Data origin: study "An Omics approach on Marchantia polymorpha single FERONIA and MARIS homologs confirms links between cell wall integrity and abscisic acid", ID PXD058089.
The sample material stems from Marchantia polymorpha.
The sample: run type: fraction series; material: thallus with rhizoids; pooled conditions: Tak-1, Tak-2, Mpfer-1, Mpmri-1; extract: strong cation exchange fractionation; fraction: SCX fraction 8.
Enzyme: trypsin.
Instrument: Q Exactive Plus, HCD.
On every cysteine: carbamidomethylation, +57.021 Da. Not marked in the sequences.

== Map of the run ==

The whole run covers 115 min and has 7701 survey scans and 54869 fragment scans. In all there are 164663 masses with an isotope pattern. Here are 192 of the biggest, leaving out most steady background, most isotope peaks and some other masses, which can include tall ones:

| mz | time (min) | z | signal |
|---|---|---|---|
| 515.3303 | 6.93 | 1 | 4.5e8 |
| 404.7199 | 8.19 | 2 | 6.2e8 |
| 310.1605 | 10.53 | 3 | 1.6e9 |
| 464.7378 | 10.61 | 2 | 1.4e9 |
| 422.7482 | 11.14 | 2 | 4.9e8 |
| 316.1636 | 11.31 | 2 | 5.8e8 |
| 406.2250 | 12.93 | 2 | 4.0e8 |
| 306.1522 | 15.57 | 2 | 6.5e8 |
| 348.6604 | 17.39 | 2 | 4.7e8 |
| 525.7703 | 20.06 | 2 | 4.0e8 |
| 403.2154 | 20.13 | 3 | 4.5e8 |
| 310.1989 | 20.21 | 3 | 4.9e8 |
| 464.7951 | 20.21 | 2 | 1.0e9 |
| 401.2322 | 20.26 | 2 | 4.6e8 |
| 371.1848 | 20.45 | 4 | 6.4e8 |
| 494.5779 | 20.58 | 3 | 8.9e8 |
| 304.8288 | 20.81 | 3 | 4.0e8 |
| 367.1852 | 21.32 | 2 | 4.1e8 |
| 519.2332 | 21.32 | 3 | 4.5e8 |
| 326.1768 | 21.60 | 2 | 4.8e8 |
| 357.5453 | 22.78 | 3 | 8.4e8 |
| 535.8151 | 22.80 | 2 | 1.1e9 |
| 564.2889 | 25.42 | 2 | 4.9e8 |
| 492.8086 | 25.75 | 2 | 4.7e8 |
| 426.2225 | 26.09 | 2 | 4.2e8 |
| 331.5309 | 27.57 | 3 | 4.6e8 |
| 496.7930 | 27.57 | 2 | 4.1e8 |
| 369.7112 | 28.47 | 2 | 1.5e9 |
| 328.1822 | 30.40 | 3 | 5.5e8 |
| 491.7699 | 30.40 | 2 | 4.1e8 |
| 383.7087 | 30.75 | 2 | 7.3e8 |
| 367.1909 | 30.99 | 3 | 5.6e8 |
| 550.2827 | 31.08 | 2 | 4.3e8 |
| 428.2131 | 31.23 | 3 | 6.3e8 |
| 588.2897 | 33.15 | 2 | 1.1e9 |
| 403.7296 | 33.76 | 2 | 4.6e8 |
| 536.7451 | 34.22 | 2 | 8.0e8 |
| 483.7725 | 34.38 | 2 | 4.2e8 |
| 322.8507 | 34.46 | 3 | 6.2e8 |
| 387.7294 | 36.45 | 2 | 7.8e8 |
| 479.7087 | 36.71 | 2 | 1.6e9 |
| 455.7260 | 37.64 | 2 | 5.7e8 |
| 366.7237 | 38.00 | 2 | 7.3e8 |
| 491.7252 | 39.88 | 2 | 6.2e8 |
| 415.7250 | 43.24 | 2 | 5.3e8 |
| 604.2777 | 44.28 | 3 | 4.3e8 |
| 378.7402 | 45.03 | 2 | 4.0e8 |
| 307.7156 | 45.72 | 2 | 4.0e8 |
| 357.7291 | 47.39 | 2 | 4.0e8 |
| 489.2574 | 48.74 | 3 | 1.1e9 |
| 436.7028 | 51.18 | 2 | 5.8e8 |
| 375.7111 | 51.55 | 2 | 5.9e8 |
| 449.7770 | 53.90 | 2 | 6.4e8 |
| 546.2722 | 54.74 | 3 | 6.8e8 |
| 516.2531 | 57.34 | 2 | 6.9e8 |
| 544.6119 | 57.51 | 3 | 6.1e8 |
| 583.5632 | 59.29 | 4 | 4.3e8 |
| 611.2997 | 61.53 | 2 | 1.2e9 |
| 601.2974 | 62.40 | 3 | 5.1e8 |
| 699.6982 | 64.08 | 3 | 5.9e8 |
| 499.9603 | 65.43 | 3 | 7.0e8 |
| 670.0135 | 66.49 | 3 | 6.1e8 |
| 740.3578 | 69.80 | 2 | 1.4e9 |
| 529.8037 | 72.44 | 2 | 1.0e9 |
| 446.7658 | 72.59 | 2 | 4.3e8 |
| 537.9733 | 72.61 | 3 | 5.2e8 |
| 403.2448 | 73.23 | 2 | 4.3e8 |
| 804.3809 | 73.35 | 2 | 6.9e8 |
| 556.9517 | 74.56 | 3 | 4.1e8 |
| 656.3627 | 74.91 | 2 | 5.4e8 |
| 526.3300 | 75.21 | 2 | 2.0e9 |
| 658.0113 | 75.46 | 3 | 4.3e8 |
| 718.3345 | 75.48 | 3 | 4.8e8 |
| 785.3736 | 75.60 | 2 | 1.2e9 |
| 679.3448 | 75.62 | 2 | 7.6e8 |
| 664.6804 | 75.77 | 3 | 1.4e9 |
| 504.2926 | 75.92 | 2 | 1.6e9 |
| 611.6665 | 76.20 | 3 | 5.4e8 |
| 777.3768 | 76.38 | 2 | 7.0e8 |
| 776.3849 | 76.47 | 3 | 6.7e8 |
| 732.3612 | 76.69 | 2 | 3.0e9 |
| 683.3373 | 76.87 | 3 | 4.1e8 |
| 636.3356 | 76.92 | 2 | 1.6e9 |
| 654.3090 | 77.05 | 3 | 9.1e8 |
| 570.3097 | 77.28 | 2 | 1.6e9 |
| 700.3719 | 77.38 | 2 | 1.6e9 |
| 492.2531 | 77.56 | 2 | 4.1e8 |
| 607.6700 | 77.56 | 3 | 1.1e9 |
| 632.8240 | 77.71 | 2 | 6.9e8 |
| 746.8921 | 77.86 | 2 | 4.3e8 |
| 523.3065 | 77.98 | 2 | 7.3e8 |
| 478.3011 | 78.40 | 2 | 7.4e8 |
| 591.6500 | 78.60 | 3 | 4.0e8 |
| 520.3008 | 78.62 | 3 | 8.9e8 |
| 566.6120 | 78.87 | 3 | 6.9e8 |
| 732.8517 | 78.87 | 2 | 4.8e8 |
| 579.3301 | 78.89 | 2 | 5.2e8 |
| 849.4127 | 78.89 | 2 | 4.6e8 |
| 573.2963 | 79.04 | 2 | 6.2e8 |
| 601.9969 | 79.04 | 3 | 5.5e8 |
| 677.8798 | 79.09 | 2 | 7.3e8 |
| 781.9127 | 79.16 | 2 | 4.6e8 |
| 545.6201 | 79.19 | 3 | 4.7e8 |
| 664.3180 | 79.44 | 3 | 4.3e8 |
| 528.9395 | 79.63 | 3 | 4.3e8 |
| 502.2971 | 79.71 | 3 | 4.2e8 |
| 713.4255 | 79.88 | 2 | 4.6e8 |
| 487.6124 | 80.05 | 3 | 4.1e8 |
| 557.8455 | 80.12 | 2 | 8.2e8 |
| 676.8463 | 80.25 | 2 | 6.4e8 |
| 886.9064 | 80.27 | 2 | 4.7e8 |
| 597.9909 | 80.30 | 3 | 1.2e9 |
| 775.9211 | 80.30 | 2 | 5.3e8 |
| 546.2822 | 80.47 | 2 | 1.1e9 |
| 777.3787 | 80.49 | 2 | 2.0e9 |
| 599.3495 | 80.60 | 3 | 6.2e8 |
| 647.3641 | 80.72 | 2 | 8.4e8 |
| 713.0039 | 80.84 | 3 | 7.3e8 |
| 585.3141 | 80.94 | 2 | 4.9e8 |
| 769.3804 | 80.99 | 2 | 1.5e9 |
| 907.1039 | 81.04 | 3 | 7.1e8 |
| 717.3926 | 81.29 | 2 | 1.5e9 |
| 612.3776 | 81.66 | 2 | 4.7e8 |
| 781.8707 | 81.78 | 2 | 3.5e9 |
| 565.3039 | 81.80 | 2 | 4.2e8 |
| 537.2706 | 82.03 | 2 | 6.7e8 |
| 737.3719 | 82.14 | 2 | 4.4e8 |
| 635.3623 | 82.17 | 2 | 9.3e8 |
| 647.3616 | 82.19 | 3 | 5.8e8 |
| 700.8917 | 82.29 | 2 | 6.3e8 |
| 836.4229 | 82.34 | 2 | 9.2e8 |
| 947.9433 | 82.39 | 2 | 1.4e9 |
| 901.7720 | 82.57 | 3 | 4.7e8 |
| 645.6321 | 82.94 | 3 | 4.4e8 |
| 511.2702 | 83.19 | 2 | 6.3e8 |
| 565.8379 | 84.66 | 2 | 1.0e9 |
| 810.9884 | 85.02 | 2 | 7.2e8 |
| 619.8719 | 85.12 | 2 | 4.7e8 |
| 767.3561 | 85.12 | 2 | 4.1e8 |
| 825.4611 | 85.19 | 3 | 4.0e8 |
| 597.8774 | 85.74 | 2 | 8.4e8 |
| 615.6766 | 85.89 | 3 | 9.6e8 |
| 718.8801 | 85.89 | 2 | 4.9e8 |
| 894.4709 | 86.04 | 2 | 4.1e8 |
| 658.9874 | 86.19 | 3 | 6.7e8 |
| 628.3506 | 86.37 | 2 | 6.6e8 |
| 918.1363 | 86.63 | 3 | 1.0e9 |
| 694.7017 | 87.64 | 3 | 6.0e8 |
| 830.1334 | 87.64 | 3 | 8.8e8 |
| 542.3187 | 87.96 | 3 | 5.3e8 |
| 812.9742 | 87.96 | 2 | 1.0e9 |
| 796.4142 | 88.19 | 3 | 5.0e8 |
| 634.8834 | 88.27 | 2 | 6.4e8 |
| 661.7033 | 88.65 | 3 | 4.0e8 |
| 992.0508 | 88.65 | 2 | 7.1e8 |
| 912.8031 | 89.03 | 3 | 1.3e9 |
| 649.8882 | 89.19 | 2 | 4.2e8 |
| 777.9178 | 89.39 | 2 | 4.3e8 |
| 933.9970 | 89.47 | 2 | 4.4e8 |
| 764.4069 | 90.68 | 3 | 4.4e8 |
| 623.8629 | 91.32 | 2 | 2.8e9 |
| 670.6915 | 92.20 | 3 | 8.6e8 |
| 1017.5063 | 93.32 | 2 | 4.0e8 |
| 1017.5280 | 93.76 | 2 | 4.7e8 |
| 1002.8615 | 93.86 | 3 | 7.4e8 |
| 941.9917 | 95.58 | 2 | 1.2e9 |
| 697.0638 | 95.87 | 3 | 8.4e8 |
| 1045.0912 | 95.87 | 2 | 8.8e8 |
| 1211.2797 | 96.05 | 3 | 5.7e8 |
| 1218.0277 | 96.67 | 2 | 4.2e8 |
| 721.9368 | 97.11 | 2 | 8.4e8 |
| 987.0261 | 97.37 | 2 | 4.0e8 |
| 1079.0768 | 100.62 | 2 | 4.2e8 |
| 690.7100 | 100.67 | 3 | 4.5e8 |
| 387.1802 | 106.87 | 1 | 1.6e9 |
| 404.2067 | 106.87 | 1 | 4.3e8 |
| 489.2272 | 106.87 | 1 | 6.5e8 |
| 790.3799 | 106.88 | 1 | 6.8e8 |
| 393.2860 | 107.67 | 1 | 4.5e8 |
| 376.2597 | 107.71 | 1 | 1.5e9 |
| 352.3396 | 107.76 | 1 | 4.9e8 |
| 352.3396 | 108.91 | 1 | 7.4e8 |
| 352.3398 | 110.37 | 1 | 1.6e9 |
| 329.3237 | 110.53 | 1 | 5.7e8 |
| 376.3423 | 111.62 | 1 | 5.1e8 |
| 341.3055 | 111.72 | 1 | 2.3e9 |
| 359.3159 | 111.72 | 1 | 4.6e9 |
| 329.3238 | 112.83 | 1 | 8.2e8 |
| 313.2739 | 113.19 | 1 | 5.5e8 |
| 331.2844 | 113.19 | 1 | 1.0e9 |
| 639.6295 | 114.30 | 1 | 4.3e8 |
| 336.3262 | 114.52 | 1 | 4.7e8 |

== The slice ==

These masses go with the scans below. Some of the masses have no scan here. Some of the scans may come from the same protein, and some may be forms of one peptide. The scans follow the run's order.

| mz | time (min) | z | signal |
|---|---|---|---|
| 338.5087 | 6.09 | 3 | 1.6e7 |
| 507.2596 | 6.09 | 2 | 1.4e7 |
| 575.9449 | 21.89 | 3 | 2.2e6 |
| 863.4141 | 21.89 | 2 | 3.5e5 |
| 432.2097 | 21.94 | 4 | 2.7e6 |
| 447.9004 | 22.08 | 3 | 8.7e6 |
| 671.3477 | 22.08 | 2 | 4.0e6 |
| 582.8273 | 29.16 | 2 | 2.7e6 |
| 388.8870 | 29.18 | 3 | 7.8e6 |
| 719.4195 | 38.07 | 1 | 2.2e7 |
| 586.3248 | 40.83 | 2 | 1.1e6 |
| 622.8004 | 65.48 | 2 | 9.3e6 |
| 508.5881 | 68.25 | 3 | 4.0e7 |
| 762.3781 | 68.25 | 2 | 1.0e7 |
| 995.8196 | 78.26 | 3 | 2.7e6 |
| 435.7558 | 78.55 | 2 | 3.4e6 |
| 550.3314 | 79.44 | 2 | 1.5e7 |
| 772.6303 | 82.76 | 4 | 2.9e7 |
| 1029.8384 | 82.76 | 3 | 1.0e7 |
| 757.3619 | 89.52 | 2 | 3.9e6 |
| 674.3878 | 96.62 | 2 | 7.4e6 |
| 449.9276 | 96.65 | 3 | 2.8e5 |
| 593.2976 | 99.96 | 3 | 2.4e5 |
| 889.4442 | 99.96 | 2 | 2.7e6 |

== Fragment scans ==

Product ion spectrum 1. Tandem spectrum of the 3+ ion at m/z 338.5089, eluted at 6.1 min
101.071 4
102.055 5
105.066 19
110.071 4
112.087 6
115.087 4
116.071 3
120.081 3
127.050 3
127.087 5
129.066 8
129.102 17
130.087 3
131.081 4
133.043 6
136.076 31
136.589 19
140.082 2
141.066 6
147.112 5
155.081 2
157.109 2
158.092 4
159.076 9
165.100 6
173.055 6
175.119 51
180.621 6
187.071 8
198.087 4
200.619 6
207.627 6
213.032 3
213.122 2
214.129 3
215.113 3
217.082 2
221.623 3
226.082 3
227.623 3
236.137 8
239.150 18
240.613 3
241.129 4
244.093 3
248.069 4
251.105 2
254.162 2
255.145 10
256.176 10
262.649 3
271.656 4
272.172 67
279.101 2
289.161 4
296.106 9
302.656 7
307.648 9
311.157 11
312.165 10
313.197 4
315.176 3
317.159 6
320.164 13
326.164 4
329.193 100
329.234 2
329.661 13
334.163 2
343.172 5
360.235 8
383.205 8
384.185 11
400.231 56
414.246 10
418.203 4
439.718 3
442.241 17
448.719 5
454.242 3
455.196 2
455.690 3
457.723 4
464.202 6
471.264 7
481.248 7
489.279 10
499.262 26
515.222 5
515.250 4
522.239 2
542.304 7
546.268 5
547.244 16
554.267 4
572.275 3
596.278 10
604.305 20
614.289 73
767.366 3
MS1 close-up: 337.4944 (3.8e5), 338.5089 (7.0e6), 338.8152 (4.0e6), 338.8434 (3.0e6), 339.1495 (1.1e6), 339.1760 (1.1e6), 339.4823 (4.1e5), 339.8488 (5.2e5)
Best candidate: VRGEGDAGPR
P(correct): 99%
Source protein: J domain-containing protein (AXG93_3825s1200, A0A176W839)
Matched peaks: 329.193 -> y3, 614.289 -> b6, 272.172 -> y2, 400.231 -> y4, 175.119 -> y1, 499.262 -> b5, 136.589 -> y2++, 239.150 -> b2-NH3, 442.241 -> b4, 414.246 -> a4, 256.176 -> b2, 312.165 -> y3-NH3, 255.145 -> y2-NH3, 596.278 -> b6-H2O, 159.076 -> internal-GE-CO, 307.648 -> b6++, 129.066 -> internal-AG, 383.205 -> y4-NH3, 187.071 -> internal-GE, 481.248 -> b5-H2O, 471.264 -> a5, 165.100 -> y3++, 173.055 -> internal-GD, 112.087 -> imm. R-NH3, 200.619 -> y4++, 448.719 -> y9-H2O++, 127.087 -> internal-GP-CO, 102.055 -> imm. E, 343.172 -> internal-RGE, 101.071 -> internal-AG-CO, 158.092 -> y1-NH3, 457.723 -> y9++, 554.267 -> y6-H2O, 241.129 -> b5-H2O++, 313.197 -> b3, 572.275 -> y6, 221.623 -> b4++, 244.093 -> internal-GEG, 226.082 -> internal-GEG-H2O, 214.129 -> internal-RG, 120.081 -> b2-NH3++, 157.109 -> y1-H2O, 155.081 -> internal-GP, 254.162 -> y2-H2O, 334.163 -> b7-H2O++
Probable second peptide in the scan: SCYDEGKR, charge 3, m/z 338.82; its peaks: 248.069 -> b2, 360.235 -> y3, 489.279 -> y4, 604.305 -> y5, 767.366 -> y6

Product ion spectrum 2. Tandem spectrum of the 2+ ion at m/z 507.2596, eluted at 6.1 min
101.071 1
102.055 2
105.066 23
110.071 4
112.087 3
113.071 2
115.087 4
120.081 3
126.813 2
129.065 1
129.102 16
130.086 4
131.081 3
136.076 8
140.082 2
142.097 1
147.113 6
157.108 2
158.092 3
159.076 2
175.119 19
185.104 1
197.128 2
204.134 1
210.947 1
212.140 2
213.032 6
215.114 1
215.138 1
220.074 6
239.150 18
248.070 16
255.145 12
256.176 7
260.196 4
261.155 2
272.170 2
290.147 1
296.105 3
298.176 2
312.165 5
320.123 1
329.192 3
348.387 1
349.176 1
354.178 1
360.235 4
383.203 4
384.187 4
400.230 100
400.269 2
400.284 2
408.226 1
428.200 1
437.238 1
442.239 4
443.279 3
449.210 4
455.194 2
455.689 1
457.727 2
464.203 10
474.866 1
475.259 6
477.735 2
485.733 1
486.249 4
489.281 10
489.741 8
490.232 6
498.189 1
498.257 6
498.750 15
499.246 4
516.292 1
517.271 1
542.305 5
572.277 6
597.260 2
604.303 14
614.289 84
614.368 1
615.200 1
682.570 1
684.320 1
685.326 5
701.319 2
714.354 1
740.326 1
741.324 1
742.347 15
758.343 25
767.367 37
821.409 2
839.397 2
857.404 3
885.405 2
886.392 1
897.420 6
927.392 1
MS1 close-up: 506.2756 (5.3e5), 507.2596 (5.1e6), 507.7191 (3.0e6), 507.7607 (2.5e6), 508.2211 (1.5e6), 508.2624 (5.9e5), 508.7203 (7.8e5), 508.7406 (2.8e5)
The same neutral mass as scan 1, at another charge and at about the same time. The peaks in common include that scan's b4, b6, y1, y2, y3, y4, y6 and y9++.
Best candidate: VRGEGDAGPR
P(correct): 99%
Source protein: J domain-containing protein (AXG93_3825s1200, A0A176W839)
Matched peaks: 400.230 -> y4, 614.289 -> b6, 758.343 -> y8, 175.119 -> y1, 239.150 -> b2-NH3, 742.347 -> b8, 498.750 -> precursor-NH3++, 255.145 -> y2-NH3, 256.176 -> b2, 498.257 -> precursor-H2O++, 572.277 -> y6, 897.420 -> y9-NH3, 685.326 -> b7, 312.165 -> y3-NH3, 449.210 -> y9-NH3++, 442.239 -> b4, 383.203 -> y4-NH3, 158.092 -> y1-NH3, 112.087 -> imm. R-NH3, 329.192 -> y3, 272.170 -> y2, 457.727 -> y9++, 597.260 -> b6-NH3, 157.108 -> y1-H2O, 701.319 -> y7, 839.397 -> b9, 102.055 -> imm. E, 714.354 -> a8, 129.065 -> internal-AG, 101.071 -> internal-AG-CO, 740.326 -> y8-H2O
Probable second peptide in the scan: SCYDEGKR, charge 2, m/z 507.72; its peaks: 248.070 -> b2, 360.235 -> y3, 489.281 -> y4, 604.303 -> y5, 767.367 -> y6, 927.392 -> y7

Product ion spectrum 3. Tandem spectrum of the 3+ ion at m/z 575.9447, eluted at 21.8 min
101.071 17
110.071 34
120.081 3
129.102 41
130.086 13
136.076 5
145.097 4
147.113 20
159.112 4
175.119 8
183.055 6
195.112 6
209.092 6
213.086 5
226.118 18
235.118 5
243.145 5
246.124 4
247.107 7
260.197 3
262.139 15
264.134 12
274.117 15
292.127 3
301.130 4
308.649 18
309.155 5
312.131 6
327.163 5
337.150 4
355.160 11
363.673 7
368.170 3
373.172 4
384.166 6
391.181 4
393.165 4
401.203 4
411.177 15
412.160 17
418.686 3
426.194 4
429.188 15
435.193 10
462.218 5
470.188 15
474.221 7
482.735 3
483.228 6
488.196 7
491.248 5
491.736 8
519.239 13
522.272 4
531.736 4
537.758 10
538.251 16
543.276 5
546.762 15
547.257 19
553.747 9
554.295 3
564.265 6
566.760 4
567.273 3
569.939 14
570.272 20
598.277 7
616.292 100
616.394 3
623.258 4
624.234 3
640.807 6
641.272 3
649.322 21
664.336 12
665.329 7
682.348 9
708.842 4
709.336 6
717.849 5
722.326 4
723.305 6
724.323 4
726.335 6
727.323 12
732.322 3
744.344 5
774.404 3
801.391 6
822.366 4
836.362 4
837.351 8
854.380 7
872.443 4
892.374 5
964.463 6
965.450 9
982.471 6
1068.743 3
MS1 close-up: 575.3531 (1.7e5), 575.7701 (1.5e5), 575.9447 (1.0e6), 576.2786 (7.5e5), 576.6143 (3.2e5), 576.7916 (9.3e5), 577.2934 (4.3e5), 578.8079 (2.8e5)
Best candidate: QYHPDVNKQPGAEDK
P(correct): 99%
Source protein: J domain-containing protein (AXG93_3825s1200, A0A176W839)
Matched peaks: 616.292 -> y6, 129.102 -> y1-H2O, 110.071 -> imm. H, 649.322 -> y12++, 570.272 -> precursor-NH3+++, 147.113 -> y1, 547.257 -> b9-NH3++, 308.649 -> y6++, 226.118 -> internal-QP, 101.071 -> a1, 412.160 -> b3-NH3, 274.117 -> b2-H2O, 411.177 -> b3-H2O, 470.188 -> internal-PGAED, 262.139 -> y2, 546.762 -> b9-H2O++, 429.188 -> b3, 569.939 -> precursor-H2O+++, 130.086 -> y1-NH3, 519.239 -> y5, 264.134 -> a2, 727.323 -> y7-NH3, 355.160 -> internal-PGAE, 965.450 -> b8-NH3, 682.348 -> internal-PDVNKQ, 491.736 -> b8++, 837.351 -> b7-NH3, 598.277 -> y6-H2O, 854.380 -> b7, 363.673 -> y7-H2O++, 723.305 -> b6-NH3, 964.463 -> b8-H2O, 640.807 -> y12-NH3++, 726.335 -> y7-H2O, 483.228 -> b8-NH3++, 982.471 -> b8, 312.131 -> b5-H2O++, 709.336 -> y13-NH3++, 213.086 -> internal-PD, 717.849 -> y13++, 235.118 -> internal-HP, 744.344 -> y7, 136.076 -> imm. Y, 243.145 -> internal-NK, 462.218 -> y4, 543.276 -> y10++, 708.842 -> y13-H2O++, 373.172 -> y3-H2O, 301.130 -> internal-YH, 426.194 -> internal-PDVN, 623.258 -> b5-H2O, 724.323 -> b13-NH3++, 872.443 -> y8, 836.362 -> b7-H2O, 722.326 -> b6-H2O, 391.181 -> y3, 641.272 -> b5, 482.735 -> b8-H2O++, 292.127 -> b2, 554.295 -> internal-PDVNK, 418.686 -> b7-H2O++, 624.234 -> b5-NH3

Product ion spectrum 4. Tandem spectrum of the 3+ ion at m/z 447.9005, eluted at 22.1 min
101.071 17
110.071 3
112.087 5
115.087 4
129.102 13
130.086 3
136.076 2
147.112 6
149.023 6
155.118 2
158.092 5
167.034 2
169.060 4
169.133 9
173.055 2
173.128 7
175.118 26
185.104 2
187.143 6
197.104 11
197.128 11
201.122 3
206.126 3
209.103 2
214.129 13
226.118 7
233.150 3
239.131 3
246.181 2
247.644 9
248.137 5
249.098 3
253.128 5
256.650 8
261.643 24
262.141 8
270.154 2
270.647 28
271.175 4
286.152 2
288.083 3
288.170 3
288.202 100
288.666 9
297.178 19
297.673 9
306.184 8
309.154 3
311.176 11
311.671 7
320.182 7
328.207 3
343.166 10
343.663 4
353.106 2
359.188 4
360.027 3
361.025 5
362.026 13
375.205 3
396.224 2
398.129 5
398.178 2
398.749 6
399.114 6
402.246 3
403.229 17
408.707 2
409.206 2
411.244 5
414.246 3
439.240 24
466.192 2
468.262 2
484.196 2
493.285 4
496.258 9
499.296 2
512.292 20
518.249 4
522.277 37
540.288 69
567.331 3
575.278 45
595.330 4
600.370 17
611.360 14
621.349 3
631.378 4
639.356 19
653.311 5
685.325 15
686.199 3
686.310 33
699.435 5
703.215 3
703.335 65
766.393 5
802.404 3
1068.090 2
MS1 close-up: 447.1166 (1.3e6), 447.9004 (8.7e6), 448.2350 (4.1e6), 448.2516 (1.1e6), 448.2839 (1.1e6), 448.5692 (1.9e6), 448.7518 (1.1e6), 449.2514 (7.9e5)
Best candidate: GRPQTVQGDDIR
P(correct): 99%
Source protein: J domain-containing protein (AXG93_3825s1200, A0A176W839)
Matched peaks: 288.202 -> y2, 540.288 -> b5, 703.335 -> y6, 575.278 -> y5, 522.277 -> b5-H2O, 686.310 -> y6-NH3, 270.647 -> b5++, 175.118 -> y1, 439.240 -> b4, 261.643 -> b5-H2O++, 512.292 -> a5, 639.356 -> b6, 403.229 -> y3, 101.071 -> imm. Q, 685.325 -> y6-H2O, 611.360 -> a6, 214.129 -> b2, 311.176 -> b6-H2O++, 197.104 -> b2-NH3, 343.166 -> y6-H2O++, 226.118 -> internal-PQ, 320.182 -> b6++, 311.671 -> b6-NH3++, 173.128 -> internal-TV-CO, 112.087 -> imm. R-NH3, 158.092 -> y1-NH3, 411.244 -> a4, 271.175 -> y2-NH3, 375.205 -> b7-H2O++, 621.349 -> b6-H2O, 802.404 -> y7, 201.122 -> internal-TV, 288.083 -> internal-GDD, 173.055 -> internal-GD

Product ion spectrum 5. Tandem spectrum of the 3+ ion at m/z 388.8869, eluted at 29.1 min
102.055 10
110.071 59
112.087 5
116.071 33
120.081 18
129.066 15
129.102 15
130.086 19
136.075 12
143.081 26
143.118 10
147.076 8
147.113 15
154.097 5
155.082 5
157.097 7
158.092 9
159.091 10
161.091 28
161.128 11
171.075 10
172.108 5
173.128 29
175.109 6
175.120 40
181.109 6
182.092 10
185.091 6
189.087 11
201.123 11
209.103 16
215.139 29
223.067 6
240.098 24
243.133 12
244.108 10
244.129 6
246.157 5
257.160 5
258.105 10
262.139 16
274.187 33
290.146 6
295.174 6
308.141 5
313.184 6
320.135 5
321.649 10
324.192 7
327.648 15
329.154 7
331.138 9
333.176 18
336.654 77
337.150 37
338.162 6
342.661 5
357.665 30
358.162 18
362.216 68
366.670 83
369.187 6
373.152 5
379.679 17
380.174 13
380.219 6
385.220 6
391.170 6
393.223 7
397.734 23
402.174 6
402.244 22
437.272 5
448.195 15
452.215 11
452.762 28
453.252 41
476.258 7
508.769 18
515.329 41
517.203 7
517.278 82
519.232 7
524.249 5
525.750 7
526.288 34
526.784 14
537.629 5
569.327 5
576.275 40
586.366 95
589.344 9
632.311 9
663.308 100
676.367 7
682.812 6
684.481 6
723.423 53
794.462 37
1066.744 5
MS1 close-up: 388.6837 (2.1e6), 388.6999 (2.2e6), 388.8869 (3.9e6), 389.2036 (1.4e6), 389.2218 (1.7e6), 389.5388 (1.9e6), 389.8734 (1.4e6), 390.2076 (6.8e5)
Best candidate: IEQAHAIQVR
P(correct): 99%
Source protein: EIPR1-like beta-propeller domain-containing protein (AXG93_406s1680, A0A176VBC4)
Matched peaks: 586.366 -> y5, 517.278 -> y9-H2O++, 362.216 -> y6++, 110.071 -> imm. H, 723.423 -> y6, 453.252 -> y8-NH3++, 515.329 -> y4, 175.120 -> y1, 794.462 -> y7, 526.288 -> y9++, 274.187 -> y2, 215.139 -> a2, 397.734 -> y7++, 402.244 -> y3, 243.133 -> b2, 102.055 -> imm. E, 632.311 -> b6-H2O, 158.092 -> y1-NH3, 393.223 -> internal-AHAI, 290.146 -> b5++, 385.220 -> y3-NH3, 313.184 -> internal-AIQ, 112.087 -> imm. R-NH3, 257.160 -> y2-NH3

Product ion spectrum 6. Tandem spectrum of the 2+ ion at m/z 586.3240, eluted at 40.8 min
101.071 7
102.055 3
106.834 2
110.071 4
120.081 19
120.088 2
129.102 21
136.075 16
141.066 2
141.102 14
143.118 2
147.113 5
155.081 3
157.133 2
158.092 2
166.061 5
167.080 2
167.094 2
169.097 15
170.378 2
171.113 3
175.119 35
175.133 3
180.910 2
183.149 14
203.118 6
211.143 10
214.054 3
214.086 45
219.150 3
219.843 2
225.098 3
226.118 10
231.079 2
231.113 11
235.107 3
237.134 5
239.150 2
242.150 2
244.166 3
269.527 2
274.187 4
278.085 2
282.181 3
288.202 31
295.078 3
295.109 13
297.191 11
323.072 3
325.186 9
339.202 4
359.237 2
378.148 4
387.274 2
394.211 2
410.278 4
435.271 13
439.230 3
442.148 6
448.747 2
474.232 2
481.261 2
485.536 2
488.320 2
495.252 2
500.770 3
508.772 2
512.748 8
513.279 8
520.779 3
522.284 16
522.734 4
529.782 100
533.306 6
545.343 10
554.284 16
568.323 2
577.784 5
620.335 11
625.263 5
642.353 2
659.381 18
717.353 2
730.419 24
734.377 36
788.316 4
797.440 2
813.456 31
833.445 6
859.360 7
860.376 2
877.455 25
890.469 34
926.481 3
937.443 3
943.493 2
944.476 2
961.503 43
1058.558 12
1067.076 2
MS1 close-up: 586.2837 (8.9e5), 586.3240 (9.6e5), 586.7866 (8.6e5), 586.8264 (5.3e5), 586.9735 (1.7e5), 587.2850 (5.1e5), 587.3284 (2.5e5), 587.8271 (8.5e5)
Best candidate: IPAGVNSGSTLR
P(correct): 99%
Source protein: J domain-containing protein (AXG93_3825s1200, A0A176W839)
Matched peaks: 529.782 -> y11++, 961.503 -> y10, 734.377 -> y7, 175.119 -> y1, 890.469 -> y9, 288.202 -> y2, 169.097 -> internal-PA, 183.149 -> a2, 141.102 -> internal-PA-CO, 1058.558 -> y11, 620.335 -> y6, 226.118 -> internal-PAG, 211.143 -> b2, 325.186 -> internal-PAGV, 533.306 -> y5, 833.445 -> y8, 339.202 -> b4, 520.779 -> y11-H2O++, 439.230 -> internal-PAGVN, 282.181 -> b3, 944.476 -> y10-NH3, 717.353 -> y7-NH3, 943.493 -> y10-H2O, 158.092 -> y1-NH3
Probable second peptide in the scan: FM(+15.99)M(+15.99)ANGTLVR, charge 2, m/z 586.28; its peaks: 274.187 -> y2, 295.109 -> b2, 442.148 -> b3, 488.320 -> y4, 545.343 -> y5, 659.381 -> y6, 730.419 -> y7, 877.455 -> y8

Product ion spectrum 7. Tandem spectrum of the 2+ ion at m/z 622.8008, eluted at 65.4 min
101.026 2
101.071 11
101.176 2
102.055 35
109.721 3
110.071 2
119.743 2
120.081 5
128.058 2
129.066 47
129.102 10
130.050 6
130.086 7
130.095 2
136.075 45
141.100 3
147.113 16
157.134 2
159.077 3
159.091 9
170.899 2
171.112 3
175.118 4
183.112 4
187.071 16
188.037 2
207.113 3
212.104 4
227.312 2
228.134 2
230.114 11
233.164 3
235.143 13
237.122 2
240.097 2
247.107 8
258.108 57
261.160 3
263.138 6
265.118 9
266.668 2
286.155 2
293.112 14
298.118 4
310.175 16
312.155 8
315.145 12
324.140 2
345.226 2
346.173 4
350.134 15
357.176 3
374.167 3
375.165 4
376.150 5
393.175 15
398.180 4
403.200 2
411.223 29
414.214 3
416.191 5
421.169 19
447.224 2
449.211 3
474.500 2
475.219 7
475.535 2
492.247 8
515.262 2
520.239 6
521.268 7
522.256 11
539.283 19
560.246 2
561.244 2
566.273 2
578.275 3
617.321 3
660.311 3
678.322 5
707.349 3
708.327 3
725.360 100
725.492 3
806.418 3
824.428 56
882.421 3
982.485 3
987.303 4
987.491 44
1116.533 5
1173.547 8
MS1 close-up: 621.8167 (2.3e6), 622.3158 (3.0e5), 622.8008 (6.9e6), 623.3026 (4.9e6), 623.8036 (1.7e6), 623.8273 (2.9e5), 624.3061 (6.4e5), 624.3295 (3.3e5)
Best candidate: AGEYVWQTYK
P(correct): 99%
Source protein: Long-chain-fatty-acid--CoA ligase (Mp_7g01380, A0AAF6BV11)
Matched peaks: 725.360 -> y5, 258.108 -> b3, 824.428 -> y6, 129.066 -> b2, 136.075 -> imm. Y, 987.491 -> y7, 102.055 -> imm. E, 411.223 -> y3, 539.283 -> y4, 421.169 -> b4, 187.071 -> internal-GE, 147.113 -> y1, 310.175 -> y2, 350.134 -> internal-GEY, 393.175 -> a4, 293.112 -> internal-EY, 235.143 -> internal-YV-CO, 315.145 -> internal-WQ, 101.071 -> a2, 522.256 -> y4-NH3, 230.114 -> a3, 129.102 -> y1-H2O, 265.118 -> internal-TY, 159.091 -> imm. W, 492.247 -> a5, 247.107 -> internal-TY-H2O, 1173.547 -> y9, 521.268 -> y4-H2O, 130.086 -> y1-NH3, 263.138 -> internal-YV, 520.239 -> b5, 1116.533 -> y8, 416.191 -> internal-WQT, 398.180 -> internal-WQT-H2O, 159.077 -> internal-GE-CO, 578.275 -> y9-H2O++, 414.214 -> internal-VWQ, 707.349 -> y5-H2O, 708.327 -> y5-NH3, 806.418 -> y6-H2O, 237.122 -> internal-TY-CO, 515.262 -> internal-VWQT, 286.155 -> internal-VW, 240.097 -> b3-H2O

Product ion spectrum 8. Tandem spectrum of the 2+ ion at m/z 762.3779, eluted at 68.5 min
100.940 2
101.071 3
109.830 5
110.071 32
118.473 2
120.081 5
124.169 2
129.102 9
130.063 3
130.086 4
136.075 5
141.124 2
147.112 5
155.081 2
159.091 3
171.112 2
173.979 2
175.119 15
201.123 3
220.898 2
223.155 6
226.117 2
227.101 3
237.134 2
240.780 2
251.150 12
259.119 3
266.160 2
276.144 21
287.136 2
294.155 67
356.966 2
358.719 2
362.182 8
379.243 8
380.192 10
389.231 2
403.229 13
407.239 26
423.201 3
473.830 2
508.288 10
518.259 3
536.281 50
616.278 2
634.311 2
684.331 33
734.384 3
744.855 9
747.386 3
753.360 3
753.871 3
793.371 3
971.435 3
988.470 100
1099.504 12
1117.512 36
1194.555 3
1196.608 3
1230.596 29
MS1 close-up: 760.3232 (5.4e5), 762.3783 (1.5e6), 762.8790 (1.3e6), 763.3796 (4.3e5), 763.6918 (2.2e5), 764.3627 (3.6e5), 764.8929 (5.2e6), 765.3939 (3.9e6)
Best candidate: GVHLEPEPFDVER
P(correct): 99%
Source protein: Long-chain-fatty-acid--CoA ligase (Mp_7g01380, A0AAF6BV11)
Matched peaks: 988.470 -> y8, 294.155 -> b3, 536.281 -> b5, 1117.512 -> y9, 684.331 -> y11++, 110.071 -> imm. H, 1230.596 -> y10, 407.239 -> b4, 276.144 -> b3-H2O, 175.119 -> y1, 403.229 -> y3, 251.150 -> internal-HL, 1099.504 -> y9-H2O, 380.192 -> internal-HLE, 508.288 -> a5, 129.102 -> a2, 379.243 -> a4, 362.182 -> internal-HLE-H2O, 223.155 -> internal-HL-CO, 120.081 -> imm. F, 518.259 -> y4, 227.101 -> internal-EP, 971.435 -> y8-NH3, 287.136 -> y2-NH3, 266.160 -> a3, 237.134 -> internal-VH, 389.231 -> b4-H2O

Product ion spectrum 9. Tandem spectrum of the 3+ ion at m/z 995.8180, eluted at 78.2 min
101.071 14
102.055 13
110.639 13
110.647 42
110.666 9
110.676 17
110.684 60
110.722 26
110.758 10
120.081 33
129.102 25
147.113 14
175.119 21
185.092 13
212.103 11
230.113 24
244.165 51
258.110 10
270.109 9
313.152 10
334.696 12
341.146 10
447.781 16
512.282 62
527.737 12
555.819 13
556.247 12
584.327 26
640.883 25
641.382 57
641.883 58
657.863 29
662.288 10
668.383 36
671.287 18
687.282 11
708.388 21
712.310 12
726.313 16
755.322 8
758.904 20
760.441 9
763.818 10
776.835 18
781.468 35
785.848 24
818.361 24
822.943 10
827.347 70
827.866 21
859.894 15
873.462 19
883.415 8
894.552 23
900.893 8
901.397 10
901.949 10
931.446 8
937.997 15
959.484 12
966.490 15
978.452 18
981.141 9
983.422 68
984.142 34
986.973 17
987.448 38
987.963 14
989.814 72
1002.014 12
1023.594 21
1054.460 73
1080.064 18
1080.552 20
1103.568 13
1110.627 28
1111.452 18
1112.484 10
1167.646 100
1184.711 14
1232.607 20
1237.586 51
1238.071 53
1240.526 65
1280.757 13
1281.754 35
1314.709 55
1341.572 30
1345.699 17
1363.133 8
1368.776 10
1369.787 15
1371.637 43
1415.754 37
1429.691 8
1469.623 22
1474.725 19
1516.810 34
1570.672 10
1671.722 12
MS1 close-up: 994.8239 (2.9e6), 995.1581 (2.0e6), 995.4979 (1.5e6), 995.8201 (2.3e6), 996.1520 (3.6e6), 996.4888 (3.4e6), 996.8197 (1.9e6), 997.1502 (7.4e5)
Best candidate: no confident match

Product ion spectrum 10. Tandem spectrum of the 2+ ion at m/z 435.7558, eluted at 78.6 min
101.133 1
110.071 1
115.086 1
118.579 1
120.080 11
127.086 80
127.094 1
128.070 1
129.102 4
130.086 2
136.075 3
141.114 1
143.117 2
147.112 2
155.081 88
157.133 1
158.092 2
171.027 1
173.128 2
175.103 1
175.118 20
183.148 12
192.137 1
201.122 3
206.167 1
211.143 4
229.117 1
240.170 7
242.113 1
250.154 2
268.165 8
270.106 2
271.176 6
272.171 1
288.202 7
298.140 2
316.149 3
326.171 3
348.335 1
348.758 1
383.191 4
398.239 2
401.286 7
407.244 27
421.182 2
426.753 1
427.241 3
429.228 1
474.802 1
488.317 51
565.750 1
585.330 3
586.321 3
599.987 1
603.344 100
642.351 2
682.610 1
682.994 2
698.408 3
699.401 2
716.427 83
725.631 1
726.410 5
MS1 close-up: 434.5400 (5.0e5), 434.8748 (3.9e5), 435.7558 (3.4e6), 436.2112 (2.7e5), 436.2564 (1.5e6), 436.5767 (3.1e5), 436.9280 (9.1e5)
Best candidate: GPLDSLLR
P(correct): 99%
Source protein: EIPR1-like beta-propeller domain-containing protein (AXG93_406s1680, A0A176VBC4)
Matched peaks: 603.344 -> y5, 155.081 -> b2, 716.427 -> y6, 127.086 -> a2, 488.317 -> y4, 407.244 -> y7++, 175.118 -> y1, 183.148 -> internal-PL-CO, 268.165 -> b3, 288.202 -> y2, 240.170 -> a3, 401.286 -> y3, 271.176 -> y2-NH3, 383.191 -> b4, 211.143 -> internal-PL, 585.330 -> y5-H2O, 326.171 -> internal-PLD, 427.241 -> precursor-NH3++, 586.321 -> y5-NH3, 201.122 -> internal-SL, 316.149 -> internal-LDS, 158.092 -> y1-NH3, 398.239 -> y7-H2O++, 250.154 -> b3-H2O, 173.128 -> internal-SL-CO, 298.140 -> internal-LDS-H2O, 699.401 -> y6-NH3, 426.753 -> precursor-H2O++, 229.117 -> internal-LD

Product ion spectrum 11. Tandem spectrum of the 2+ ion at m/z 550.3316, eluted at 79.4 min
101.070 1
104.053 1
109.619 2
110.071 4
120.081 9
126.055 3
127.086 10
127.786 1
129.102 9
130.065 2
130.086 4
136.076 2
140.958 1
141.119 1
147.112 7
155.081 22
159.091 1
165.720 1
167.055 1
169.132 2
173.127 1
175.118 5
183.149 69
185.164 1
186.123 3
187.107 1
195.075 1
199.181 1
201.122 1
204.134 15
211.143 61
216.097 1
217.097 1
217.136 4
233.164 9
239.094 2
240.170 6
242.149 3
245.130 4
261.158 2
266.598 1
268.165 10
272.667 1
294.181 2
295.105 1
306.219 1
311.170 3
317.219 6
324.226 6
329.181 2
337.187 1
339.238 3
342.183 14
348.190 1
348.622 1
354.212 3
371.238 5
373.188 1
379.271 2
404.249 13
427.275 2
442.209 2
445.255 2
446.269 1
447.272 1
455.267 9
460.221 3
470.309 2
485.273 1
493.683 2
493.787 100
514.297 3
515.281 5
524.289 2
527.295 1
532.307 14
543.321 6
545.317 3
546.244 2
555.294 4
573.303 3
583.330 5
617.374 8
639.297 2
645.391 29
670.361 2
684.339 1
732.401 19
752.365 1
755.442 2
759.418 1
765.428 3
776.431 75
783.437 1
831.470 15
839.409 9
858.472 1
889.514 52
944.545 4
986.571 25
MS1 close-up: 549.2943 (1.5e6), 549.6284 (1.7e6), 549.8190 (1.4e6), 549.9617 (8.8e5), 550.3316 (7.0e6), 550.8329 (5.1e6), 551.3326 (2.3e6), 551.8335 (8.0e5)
Best candidate: IPLMIQSLGK
P(correct): 99%
Source protein: Long-chain-fatty-acid--CoA ligase (Mp_7g01380, A0AAF6BV11)
Matched peaks: 493.787 -> y9++, 776.431 -> y7, 183.149 -> a2, 211.143 -> b2, 889.514 -> y8, 645.391 -> y6, 986.571 -> y9, 204.134 -> y2, 532.307 -> y5, 342.183 -> internal-PLM, 404.249 -> y4, 129.102 -> y1-H2O, 455.267 -> b4, 147.112 -> y1, 324.226 -> b3, 317.219 -> y3, 515.281 -> y5-NH3, 217.136 -> internal-LM-CO, 245.130 -> internal-LM, 130.086 -> y1-NH3, 514.297 -> y5-H2O, 765.428 -> b7-H2O, 242.149 -> internal-IQ, 186.123 -> y2-H2O, 311.170 -> internal-IQS-H2O, 460.221 -> internal-MIQS, 427.275 -> a4, 670.361 -> internal-PLMIQS, 329.181 -> internal-IQS, 755.442 -> a7, 485.273 -> y9-NH3++, 373.188 -> internal-MIQ, 104.053 -> imm. M, 187.107 -> y2-NH3, 201.122 -> internal-SL, 216.097 -> internal-QS, 783.437 -> b7, 173.127 -> internal-SL-CO, 101.070 -> imm. Q, 306.219 -> b3-H2O

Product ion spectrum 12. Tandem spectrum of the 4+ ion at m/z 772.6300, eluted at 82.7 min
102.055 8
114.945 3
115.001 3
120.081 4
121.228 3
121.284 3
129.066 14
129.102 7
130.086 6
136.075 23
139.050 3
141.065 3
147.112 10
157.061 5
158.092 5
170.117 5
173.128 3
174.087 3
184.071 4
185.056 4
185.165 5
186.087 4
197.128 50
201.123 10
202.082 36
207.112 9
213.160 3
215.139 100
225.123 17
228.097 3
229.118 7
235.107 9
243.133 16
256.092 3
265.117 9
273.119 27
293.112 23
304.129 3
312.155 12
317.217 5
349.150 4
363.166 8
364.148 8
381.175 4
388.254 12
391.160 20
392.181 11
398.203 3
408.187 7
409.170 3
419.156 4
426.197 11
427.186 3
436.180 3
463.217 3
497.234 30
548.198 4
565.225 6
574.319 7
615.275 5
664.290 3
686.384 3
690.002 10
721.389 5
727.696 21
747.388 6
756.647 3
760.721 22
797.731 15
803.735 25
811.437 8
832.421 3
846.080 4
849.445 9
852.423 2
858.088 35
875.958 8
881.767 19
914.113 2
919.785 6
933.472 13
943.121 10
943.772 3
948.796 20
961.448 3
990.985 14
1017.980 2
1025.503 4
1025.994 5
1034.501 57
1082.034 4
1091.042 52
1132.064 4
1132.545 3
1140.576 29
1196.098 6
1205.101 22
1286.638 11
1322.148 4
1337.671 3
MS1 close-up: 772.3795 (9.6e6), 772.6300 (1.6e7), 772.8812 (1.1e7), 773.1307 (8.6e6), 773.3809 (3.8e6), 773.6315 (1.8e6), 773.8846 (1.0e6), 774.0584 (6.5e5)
Best candidate: EISNAYEVLSDDEKRPLYDQFGEAGIK at M+1
P(correct): 99%
Source protein: J domain-containing protein (AXG93_3825s1200, A0A176W839)
Matched peaks: 215.139 -> a2, 1034.501 -> y18++, 1091.042 -> y19++, 202.082 -> internal-SN, 858.088 -> y22+++, 497.234 -> b5-H2O, 1140.576 -> y20++, 273.119 -> internal-SNA, 803.735 -> y21+++, 136.075 -> imm. Y, 293.112 -> internal-YE, 760.721 -> y20+++, 1205.101 -> y21++, 727.696 -> y19+++, 948.796 -> y25+++, 391.160 -> internal-DQF, 881.767 -> y23+++, 225.123 -> b2-H2O, 243.133 -> b2, 129.066 -> internal-AG, 990.985 -> y17++, 933.472 -> y16++, 312.155 -> b3-H2O, 388.254 -> y4, 426.197 -> b4-H2O, 392.181 -> internal-YEV, 1286.638 -> y22++, 201.123 -> internal-IS, 147.112 -> y1, 690.002 -> y18+++, 265.117 -> internal-YE-CO, 207.112 -> internal-AY-CO, 849.445 -> y8, 235.107 -> internal-AY, 811.437 -> y14++, 364.148 -> internal-AYE, 102.055 -> a1, 875.958 -> y15++, 574.319 -> y6, 229.118 -> internal-EV, 129.102 -> y1-H2O, 1196.098 -> y21-H2O++, 919.785 -> y24+++, 130.086 -> y1-NH3, 747.388 -> y13++, 317.217 -> y3, 1025.994 -> y18-NH3++, 158.092 -> internal-NA-CO, 721.389 -> y7, 185.165 -> internal-VL-CO, 186.087 -> internal-NA, 1132.064 -> y20-NH3++, 120.081 -> imm. F, 349.150 -> internal-NAY, 184.071 -> internal-SN-H2O, 1082.034 -> y19-H2O++, 1322.148 -> y23++, 1025.503 -> y18-H2O++, 463.217 -> internal-AYEV, 1337.671 -> y12, 174.087 -> internal-SN-CO, 436.180 -> internal-SNAY, 213.160 -> internal-VL, 832.421 -> y8-NH3, 173.128 -> internal-IS-CO, 427.186 -> b4-NH3

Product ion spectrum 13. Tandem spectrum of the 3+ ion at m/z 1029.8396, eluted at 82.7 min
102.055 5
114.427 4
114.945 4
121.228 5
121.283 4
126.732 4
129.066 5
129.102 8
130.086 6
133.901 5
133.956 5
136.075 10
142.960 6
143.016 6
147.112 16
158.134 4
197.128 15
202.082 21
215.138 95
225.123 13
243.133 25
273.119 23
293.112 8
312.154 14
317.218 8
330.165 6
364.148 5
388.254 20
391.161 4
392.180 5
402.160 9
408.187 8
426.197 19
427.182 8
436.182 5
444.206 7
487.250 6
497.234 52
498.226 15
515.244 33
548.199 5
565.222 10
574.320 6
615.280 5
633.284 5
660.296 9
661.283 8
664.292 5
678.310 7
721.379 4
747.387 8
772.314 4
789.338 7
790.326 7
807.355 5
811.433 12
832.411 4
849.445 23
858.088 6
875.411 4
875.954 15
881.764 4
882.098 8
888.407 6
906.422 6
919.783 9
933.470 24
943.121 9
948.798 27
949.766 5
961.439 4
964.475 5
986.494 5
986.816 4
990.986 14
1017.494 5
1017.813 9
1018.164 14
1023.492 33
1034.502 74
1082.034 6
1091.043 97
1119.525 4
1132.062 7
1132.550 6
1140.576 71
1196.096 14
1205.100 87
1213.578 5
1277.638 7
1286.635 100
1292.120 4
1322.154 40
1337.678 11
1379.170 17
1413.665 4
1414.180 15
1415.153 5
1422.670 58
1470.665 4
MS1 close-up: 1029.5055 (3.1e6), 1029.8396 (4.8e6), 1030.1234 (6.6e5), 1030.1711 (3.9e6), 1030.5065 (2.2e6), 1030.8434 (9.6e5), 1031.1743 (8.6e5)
Best candidate: EISNAYEVLSDDEKRPLYDQFGEAGIK at M+1
P(correct): 99%
Source protein: J domain-containing protein (AXG93_3825s1200, A0A176W839)
Matched peaks: 1286.635 -> y22++, 1091.043 -> y19++, 215.138 -> a2, 1205.100 -> y21++, 1034.502 -> y18++, 1140.576 -> y20++, 1422.670 -> y25++, 497.234 -> b5-H2O, 1322.154 -> y23++, 1023.492 -> precursor-H2O+++, 515.244 -> b5, 948.798 -> y25+++, 243.133 -> b2, 933.470 -> y16++, 273.119 -> internal-SNA, 849.445 -> y8, 202.082 -> internal-SN, 388.254 -> y4, 426.197 -> b4-H2O, 1379.170 -> y24++, 147.112 -> y1, 498.226 -> b5-NH3, 875.954 -> y15++, 1196.096 -> y21-H2O++, 990.986 -> y17++, 312.154 -> b3-H2O, 225.123 -> b2-H2O, 811.433 -> y14++, 1337.678 -> y12, 136.075 -> imm. Y, 919.783 -> y24+++, 660.296 -> b6-H2O, 293.112 -> internal-YE, 747.387 -> y13++, 317.218 -> y3, 427.182 -> b4-NH3, 129.102 -> y1-H2O, 661.283 -> b6-NH3, 1132.062 -> y20-NH3++, 678.310 -> b6, 790.326 -> b7-NH3, 444.206 -> b4, 789.338 -> b7-H2O, 1277.638 -> y22-H2O++, 487.250 -> a5, 888.407 -> b8-H2O, 574.320 -> y6, 130.086 -> y1-NH3, 1082.034 -> y19-H2O++, 906.422 -> b8, 330.165 -> b3, 364.148 -> internal-AYE, 807.355 -> b7, 392.180 -> internal-YEV, 129.066 -> internal-AG, 964.475 -> y9, 102.055 -> a1, 436.182 -> internal-SNAY, 391.161 -> internal-DQF, 1119.525 -> b19++, 832.411 -> y8-NH3, 1413.665 -> y25-H2O++, 721.379 -> y7, 875.411 -> b15++

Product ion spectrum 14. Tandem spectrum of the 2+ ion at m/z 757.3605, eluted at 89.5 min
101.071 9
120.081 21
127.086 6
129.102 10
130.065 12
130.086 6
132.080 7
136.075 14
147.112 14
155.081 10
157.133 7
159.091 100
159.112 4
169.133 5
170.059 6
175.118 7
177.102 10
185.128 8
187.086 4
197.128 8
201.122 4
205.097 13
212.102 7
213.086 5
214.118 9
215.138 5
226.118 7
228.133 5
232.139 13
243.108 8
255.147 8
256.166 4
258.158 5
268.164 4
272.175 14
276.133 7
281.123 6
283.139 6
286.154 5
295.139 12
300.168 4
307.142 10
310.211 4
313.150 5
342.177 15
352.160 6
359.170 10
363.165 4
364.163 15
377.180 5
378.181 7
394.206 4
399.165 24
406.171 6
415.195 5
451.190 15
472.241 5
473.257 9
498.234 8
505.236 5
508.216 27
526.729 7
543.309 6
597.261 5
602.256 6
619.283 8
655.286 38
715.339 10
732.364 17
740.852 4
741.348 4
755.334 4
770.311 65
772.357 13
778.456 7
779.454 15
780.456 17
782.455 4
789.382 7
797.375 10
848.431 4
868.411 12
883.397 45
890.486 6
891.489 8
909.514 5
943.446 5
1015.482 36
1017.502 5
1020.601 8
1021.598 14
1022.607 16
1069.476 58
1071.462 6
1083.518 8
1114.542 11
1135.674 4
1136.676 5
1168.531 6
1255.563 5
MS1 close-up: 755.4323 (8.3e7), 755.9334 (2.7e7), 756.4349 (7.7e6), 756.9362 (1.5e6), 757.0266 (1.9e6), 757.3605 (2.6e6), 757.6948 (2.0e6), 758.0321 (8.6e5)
Best candidate: DPWVFASLSYDGR at M+1
P(correct): 95%
Source protein: EIPR1-like beta-propeller domain-containing protein (AXG93_406s1680, A0A176VBC4)
Matched peaks: 159.091 -> imm. W, 1015.482 -> y9, 399.165 -> b3, 120.081 -> imm. F, 136.075 -> imm. Y, 232.139 -> y2, 868.411 -> y8, 1114.542 -> y10, 797.375 -> y7, 498.234 -> b4, 175.118 -> y1, 597.261 -> y5, 213.086 -> b2

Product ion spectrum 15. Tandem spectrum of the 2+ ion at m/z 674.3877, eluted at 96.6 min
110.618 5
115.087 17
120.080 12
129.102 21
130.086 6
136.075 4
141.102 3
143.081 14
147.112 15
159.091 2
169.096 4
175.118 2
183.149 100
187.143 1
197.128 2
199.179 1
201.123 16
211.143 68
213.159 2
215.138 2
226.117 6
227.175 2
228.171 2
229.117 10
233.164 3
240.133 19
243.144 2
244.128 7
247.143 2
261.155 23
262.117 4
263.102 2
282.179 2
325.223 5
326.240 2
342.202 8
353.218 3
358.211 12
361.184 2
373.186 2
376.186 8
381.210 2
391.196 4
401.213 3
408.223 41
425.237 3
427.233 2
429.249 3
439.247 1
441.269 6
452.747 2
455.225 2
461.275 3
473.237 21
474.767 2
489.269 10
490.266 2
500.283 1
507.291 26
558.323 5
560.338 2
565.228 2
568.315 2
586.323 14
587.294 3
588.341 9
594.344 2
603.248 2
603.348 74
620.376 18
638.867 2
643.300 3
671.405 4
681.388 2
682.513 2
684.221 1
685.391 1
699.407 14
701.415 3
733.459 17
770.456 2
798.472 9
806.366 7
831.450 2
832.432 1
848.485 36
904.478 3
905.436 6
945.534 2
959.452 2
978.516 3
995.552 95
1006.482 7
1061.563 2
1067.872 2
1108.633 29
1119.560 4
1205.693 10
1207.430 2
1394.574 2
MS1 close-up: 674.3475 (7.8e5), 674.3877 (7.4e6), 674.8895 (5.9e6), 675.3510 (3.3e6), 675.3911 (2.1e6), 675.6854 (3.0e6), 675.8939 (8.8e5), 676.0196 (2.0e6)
Best candidate: AAPLFDLLVFNK
P(correct): 99%
Source protein: Long-chain-fatty-acid--CoA ligase (Mp_7g01380, A0AAF6BV11)
Matched peaks: 183.149 -> internal-PL-CO, 995.552 -> y8, 603.348 -> y10++, 211.143 -> internal-PL, 408.223 -> y3, 848.485 -> y7, 1108.633 -> y9, 507.291 -> y4, 261.155 -> y2, 473.237 -> internal-PLFD, 129.102 -> y1-H2O, 240.133 -> b3, 620.376 -> y5, 733.459 -> y6, 115.087 -> a2, 201.123 -> internal-DL-CO, 147.112 -> y1, 143.081 -> b2, 699.407 -> internal-PLFDLL, 586.323 -> internal-PLFDL, 358.211 -> internal-PLF, 120.080 -> imm. F, 1205.693 -> y10, 229.117 -> internal-DL, 489.269 -> internal-LFDL, 376.186 -> internal-LFD, 342.202 -> internal-DLL, 244.128 -> y2-NH3, 130.086 -> y1-NH3, 441.269 -> internal-DLLV, 325.223 -> a4, 262.117 -> internal-FN, 169.096 -> internal-AP, 391.196 -> y3-NH3, 353.218 -> b4, 141.102 -> internal-AP-CO, 429.249 -> internal-APLF, 638.867 -> y11++, 282.179 -> internal-APL, 490.266 -> y4-NH3, 213.159 -> internal-LV, 227.175 -> internal-LL, 361.184 -> internal-VFN, 831.450 -> y7-NH3, 247.143 -> internal-VF, 263.102 -> internal-FD, 243.144 -> y2-H2O, 594.344 -> y10-H2O++, 500.283 -> b5, 199.179 -> internal-LL-CO

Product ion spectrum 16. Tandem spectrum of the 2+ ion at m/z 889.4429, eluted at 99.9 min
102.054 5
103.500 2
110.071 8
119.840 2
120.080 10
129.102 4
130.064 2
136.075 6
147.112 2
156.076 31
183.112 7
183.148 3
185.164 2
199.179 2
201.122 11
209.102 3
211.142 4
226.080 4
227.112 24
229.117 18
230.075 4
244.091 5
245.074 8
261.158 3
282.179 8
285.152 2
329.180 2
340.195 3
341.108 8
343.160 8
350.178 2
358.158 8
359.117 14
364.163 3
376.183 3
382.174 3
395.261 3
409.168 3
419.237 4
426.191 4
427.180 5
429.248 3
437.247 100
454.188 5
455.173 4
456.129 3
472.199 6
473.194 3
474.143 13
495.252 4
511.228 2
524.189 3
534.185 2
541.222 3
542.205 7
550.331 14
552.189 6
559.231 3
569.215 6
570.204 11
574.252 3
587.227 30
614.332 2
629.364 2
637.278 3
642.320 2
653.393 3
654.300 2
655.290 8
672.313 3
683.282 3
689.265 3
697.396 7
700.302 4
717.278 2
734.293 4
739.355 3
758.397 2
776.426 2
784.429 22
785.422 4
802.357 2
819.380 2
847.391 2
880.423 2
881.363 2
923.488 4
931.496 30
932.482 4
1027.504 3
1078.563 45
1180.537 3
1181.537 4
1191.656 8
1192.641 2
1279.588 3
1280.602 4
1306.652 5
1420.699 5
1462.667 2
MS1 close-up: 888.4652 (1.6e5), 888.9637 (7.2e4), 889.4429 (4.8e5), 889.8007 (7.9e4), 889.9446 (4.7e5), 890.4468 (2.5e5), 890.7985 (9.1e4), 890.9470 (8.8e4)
Best candidate: LDENDIFFSFLPLAH
P(correct): 99%
Source protein: Long-chain-fatty-acid--CoA ligase (Mp_7g01380, A0AAF6BV11)
Matched peaks: 437.247 -> y4, 1078.563 -> y9, 156.076 -> y1, 931.496 -> y8, 587.227 -> b5, 227.112 -> y2, 784.429 -> y7, 229.117 -> b2, 550.331 -> y5, 359.117 -> internal-DEN, 474.143 -> internal-DEND, 570.204 -> b5-NH3, 201.122 -> a2, 120.080 -> imm. F, 343.160 -> internal-NDI, 1191.656 -> y10, 245.074 -> internal-DE, 341.108 -> internal-DEN-H2O, 282.179 -> internal-PLA, 358.158 -> b3, 110.071 -> imm. H, 697.396 -> y6, 569.215 -> b5-H2O, 472.199 -> b4, 244.091 -> internal-EN, 454.188 -> b4-H2O, 102.054 -> imm. E, 700.302 -> b6, 211.142 -> internal-LP, 419.237 -> y4-H2O, 226.080 -> internal-EN-H2O, 455.173 -> b4-NH3, 230.075 -> internal-ND, 261.158 -> internal-IF, 683.282 -> b6-NH3, 559.231 -> a5, 672.313 -> a6, 382.174 -> internal-FFS, 395.261 -> internal-LPLA, 376.183 -> internal-DIF, 340.195 -> y3, 183.148 -> internal-LP-CO, 364.163 -> internal-FFS-H2O, 209.102 -> y2-H2O, 880.423 -> precursor-H2O++

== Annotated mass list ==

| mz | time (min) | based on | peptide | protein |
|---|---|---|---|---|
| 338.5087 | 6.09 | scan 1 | VRGEGDAGPR | J domain-containing protein (A0A176W839) |
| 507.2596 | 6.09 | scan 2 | VRGEGDAGPR | J domain-containing protein (A0A176W839) |
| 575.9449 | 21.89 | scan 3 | QYHPDVNKQPGAEDK | J domain-containing protein (A0A176W839) |
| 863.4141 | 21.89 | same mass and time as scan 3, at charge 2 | QYHPDVNKQPGAEDK | J domain-containing protein (A0A176W839) |
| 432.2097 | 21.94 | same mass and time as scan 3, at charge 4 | QYHPDVNKQPGAEDK | J domain-containing protein (A0A176W839) |
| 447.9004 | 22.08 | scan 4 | GRPQTVQGDDIR | J domain-containing protein (A0A176W839) |
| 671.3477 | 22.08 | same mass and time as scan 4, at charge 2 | GRPQTVQGDDIR | J domain-containing protein (A0A176W839) |
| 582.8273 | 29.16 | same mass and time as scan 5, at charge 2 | IEQAHAIQVR | EIPR1-like beta-propeller domain-containing protein (A0A176VBC4) |
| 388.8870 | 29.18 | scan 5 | IEQAHAIQVR | EIPR1-like beta-propeller domain-containing protein (A0A176VBC4) |
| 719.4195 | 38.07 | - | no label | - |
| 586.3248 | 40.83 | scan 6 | IPAGVNSGSTLR | J domain-containing protein (A0A176W839) |
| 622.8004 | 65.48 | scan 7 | AGEYVWQTYK | Long-chain-fatty-acid--CoA ligase (A0AAF6BV11) |
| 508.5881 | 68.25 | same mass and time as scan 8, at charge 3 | GVHLEPEPFDVER | Long-chain-fatty-acid--CoA ligase (A0AAF6BV11) |
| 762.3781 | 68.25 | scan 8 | GVHLEPEPFDVER | Long-chain-fatty-acid--CoA ligase (A0AAF6BV11) |
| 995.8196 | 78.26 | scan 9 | no label | - |
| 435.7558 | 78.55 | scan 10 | GPLDSLLR | EIPR1-like beta-propeller domain-containing protein (A0A176VBC4) |
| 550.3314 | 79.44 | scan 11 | IPLMIQSLGK | Long-chain-fatty-acid--CoA ligase (A0AAF6BV11) |
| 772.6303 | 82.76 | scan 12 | EISNAYEVLSDDEKRPLYDQFGEAGIK at M+1 | J domain-containing protein (A0A176W839) |
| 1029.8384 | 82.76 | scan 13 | EISNAYEVLSDDEKRPLYDQFGEAGIK at M+1 | J domain-containing protein (A0A176W839) |
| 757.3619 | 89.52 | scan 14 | DPWVFASLSYDGR at M+1 | EIPR1-like beta-propeller domain-containing protein (A0A176VBC4) |
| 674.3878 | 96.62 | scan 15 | AAPLFDLLVFNK | Long-chain-fatty-acid--CoA ligase (A0AAF6BV11) |
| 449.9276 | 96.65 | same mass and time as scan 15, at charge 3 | AAPLFDLLVFNK | Long-chain-fatty-acid--CoA ligase (A0AAF6BV11) |
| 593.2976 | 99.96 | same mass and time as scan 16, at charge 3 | LDENDIFFSFLPLAH | Long-chain-fatty-acid--CoA ligase (A0AAF6BV11) |
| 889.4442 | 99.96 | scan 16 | LDENDIFFSFLPLAH | Long-chain-fatty-acid--CoA ligase (A0AAF6BV11) |

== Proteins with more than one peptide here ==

- Scans 1, 2, 3, 4, 6, 12 and 13: 5 peptides of J domain-containing protein (AXG93_3825s1200, A0A176W839). These scans cover residues 179-193, 196-222, 274-285 and 387-408 of its 676 residues.
- Scans 5, 10 and 14: 3 peptides of EIPR1-like beta-propeller domain-containing protein (AXG93_406s1680, A0A176VBC4). These scans cover residues 210-219, 333-340 and 358-370 of its 385 residues.
- Scans 7, 8, 11, 15 and 16: 5 peptides of Long-chain-fatty-acid--CoA ligase (Mp_7g01380, A0AAF6BV11). These scans cover residues 75-84, 163-172, 267-281, 369-380 and 623-635 of its 666 residues.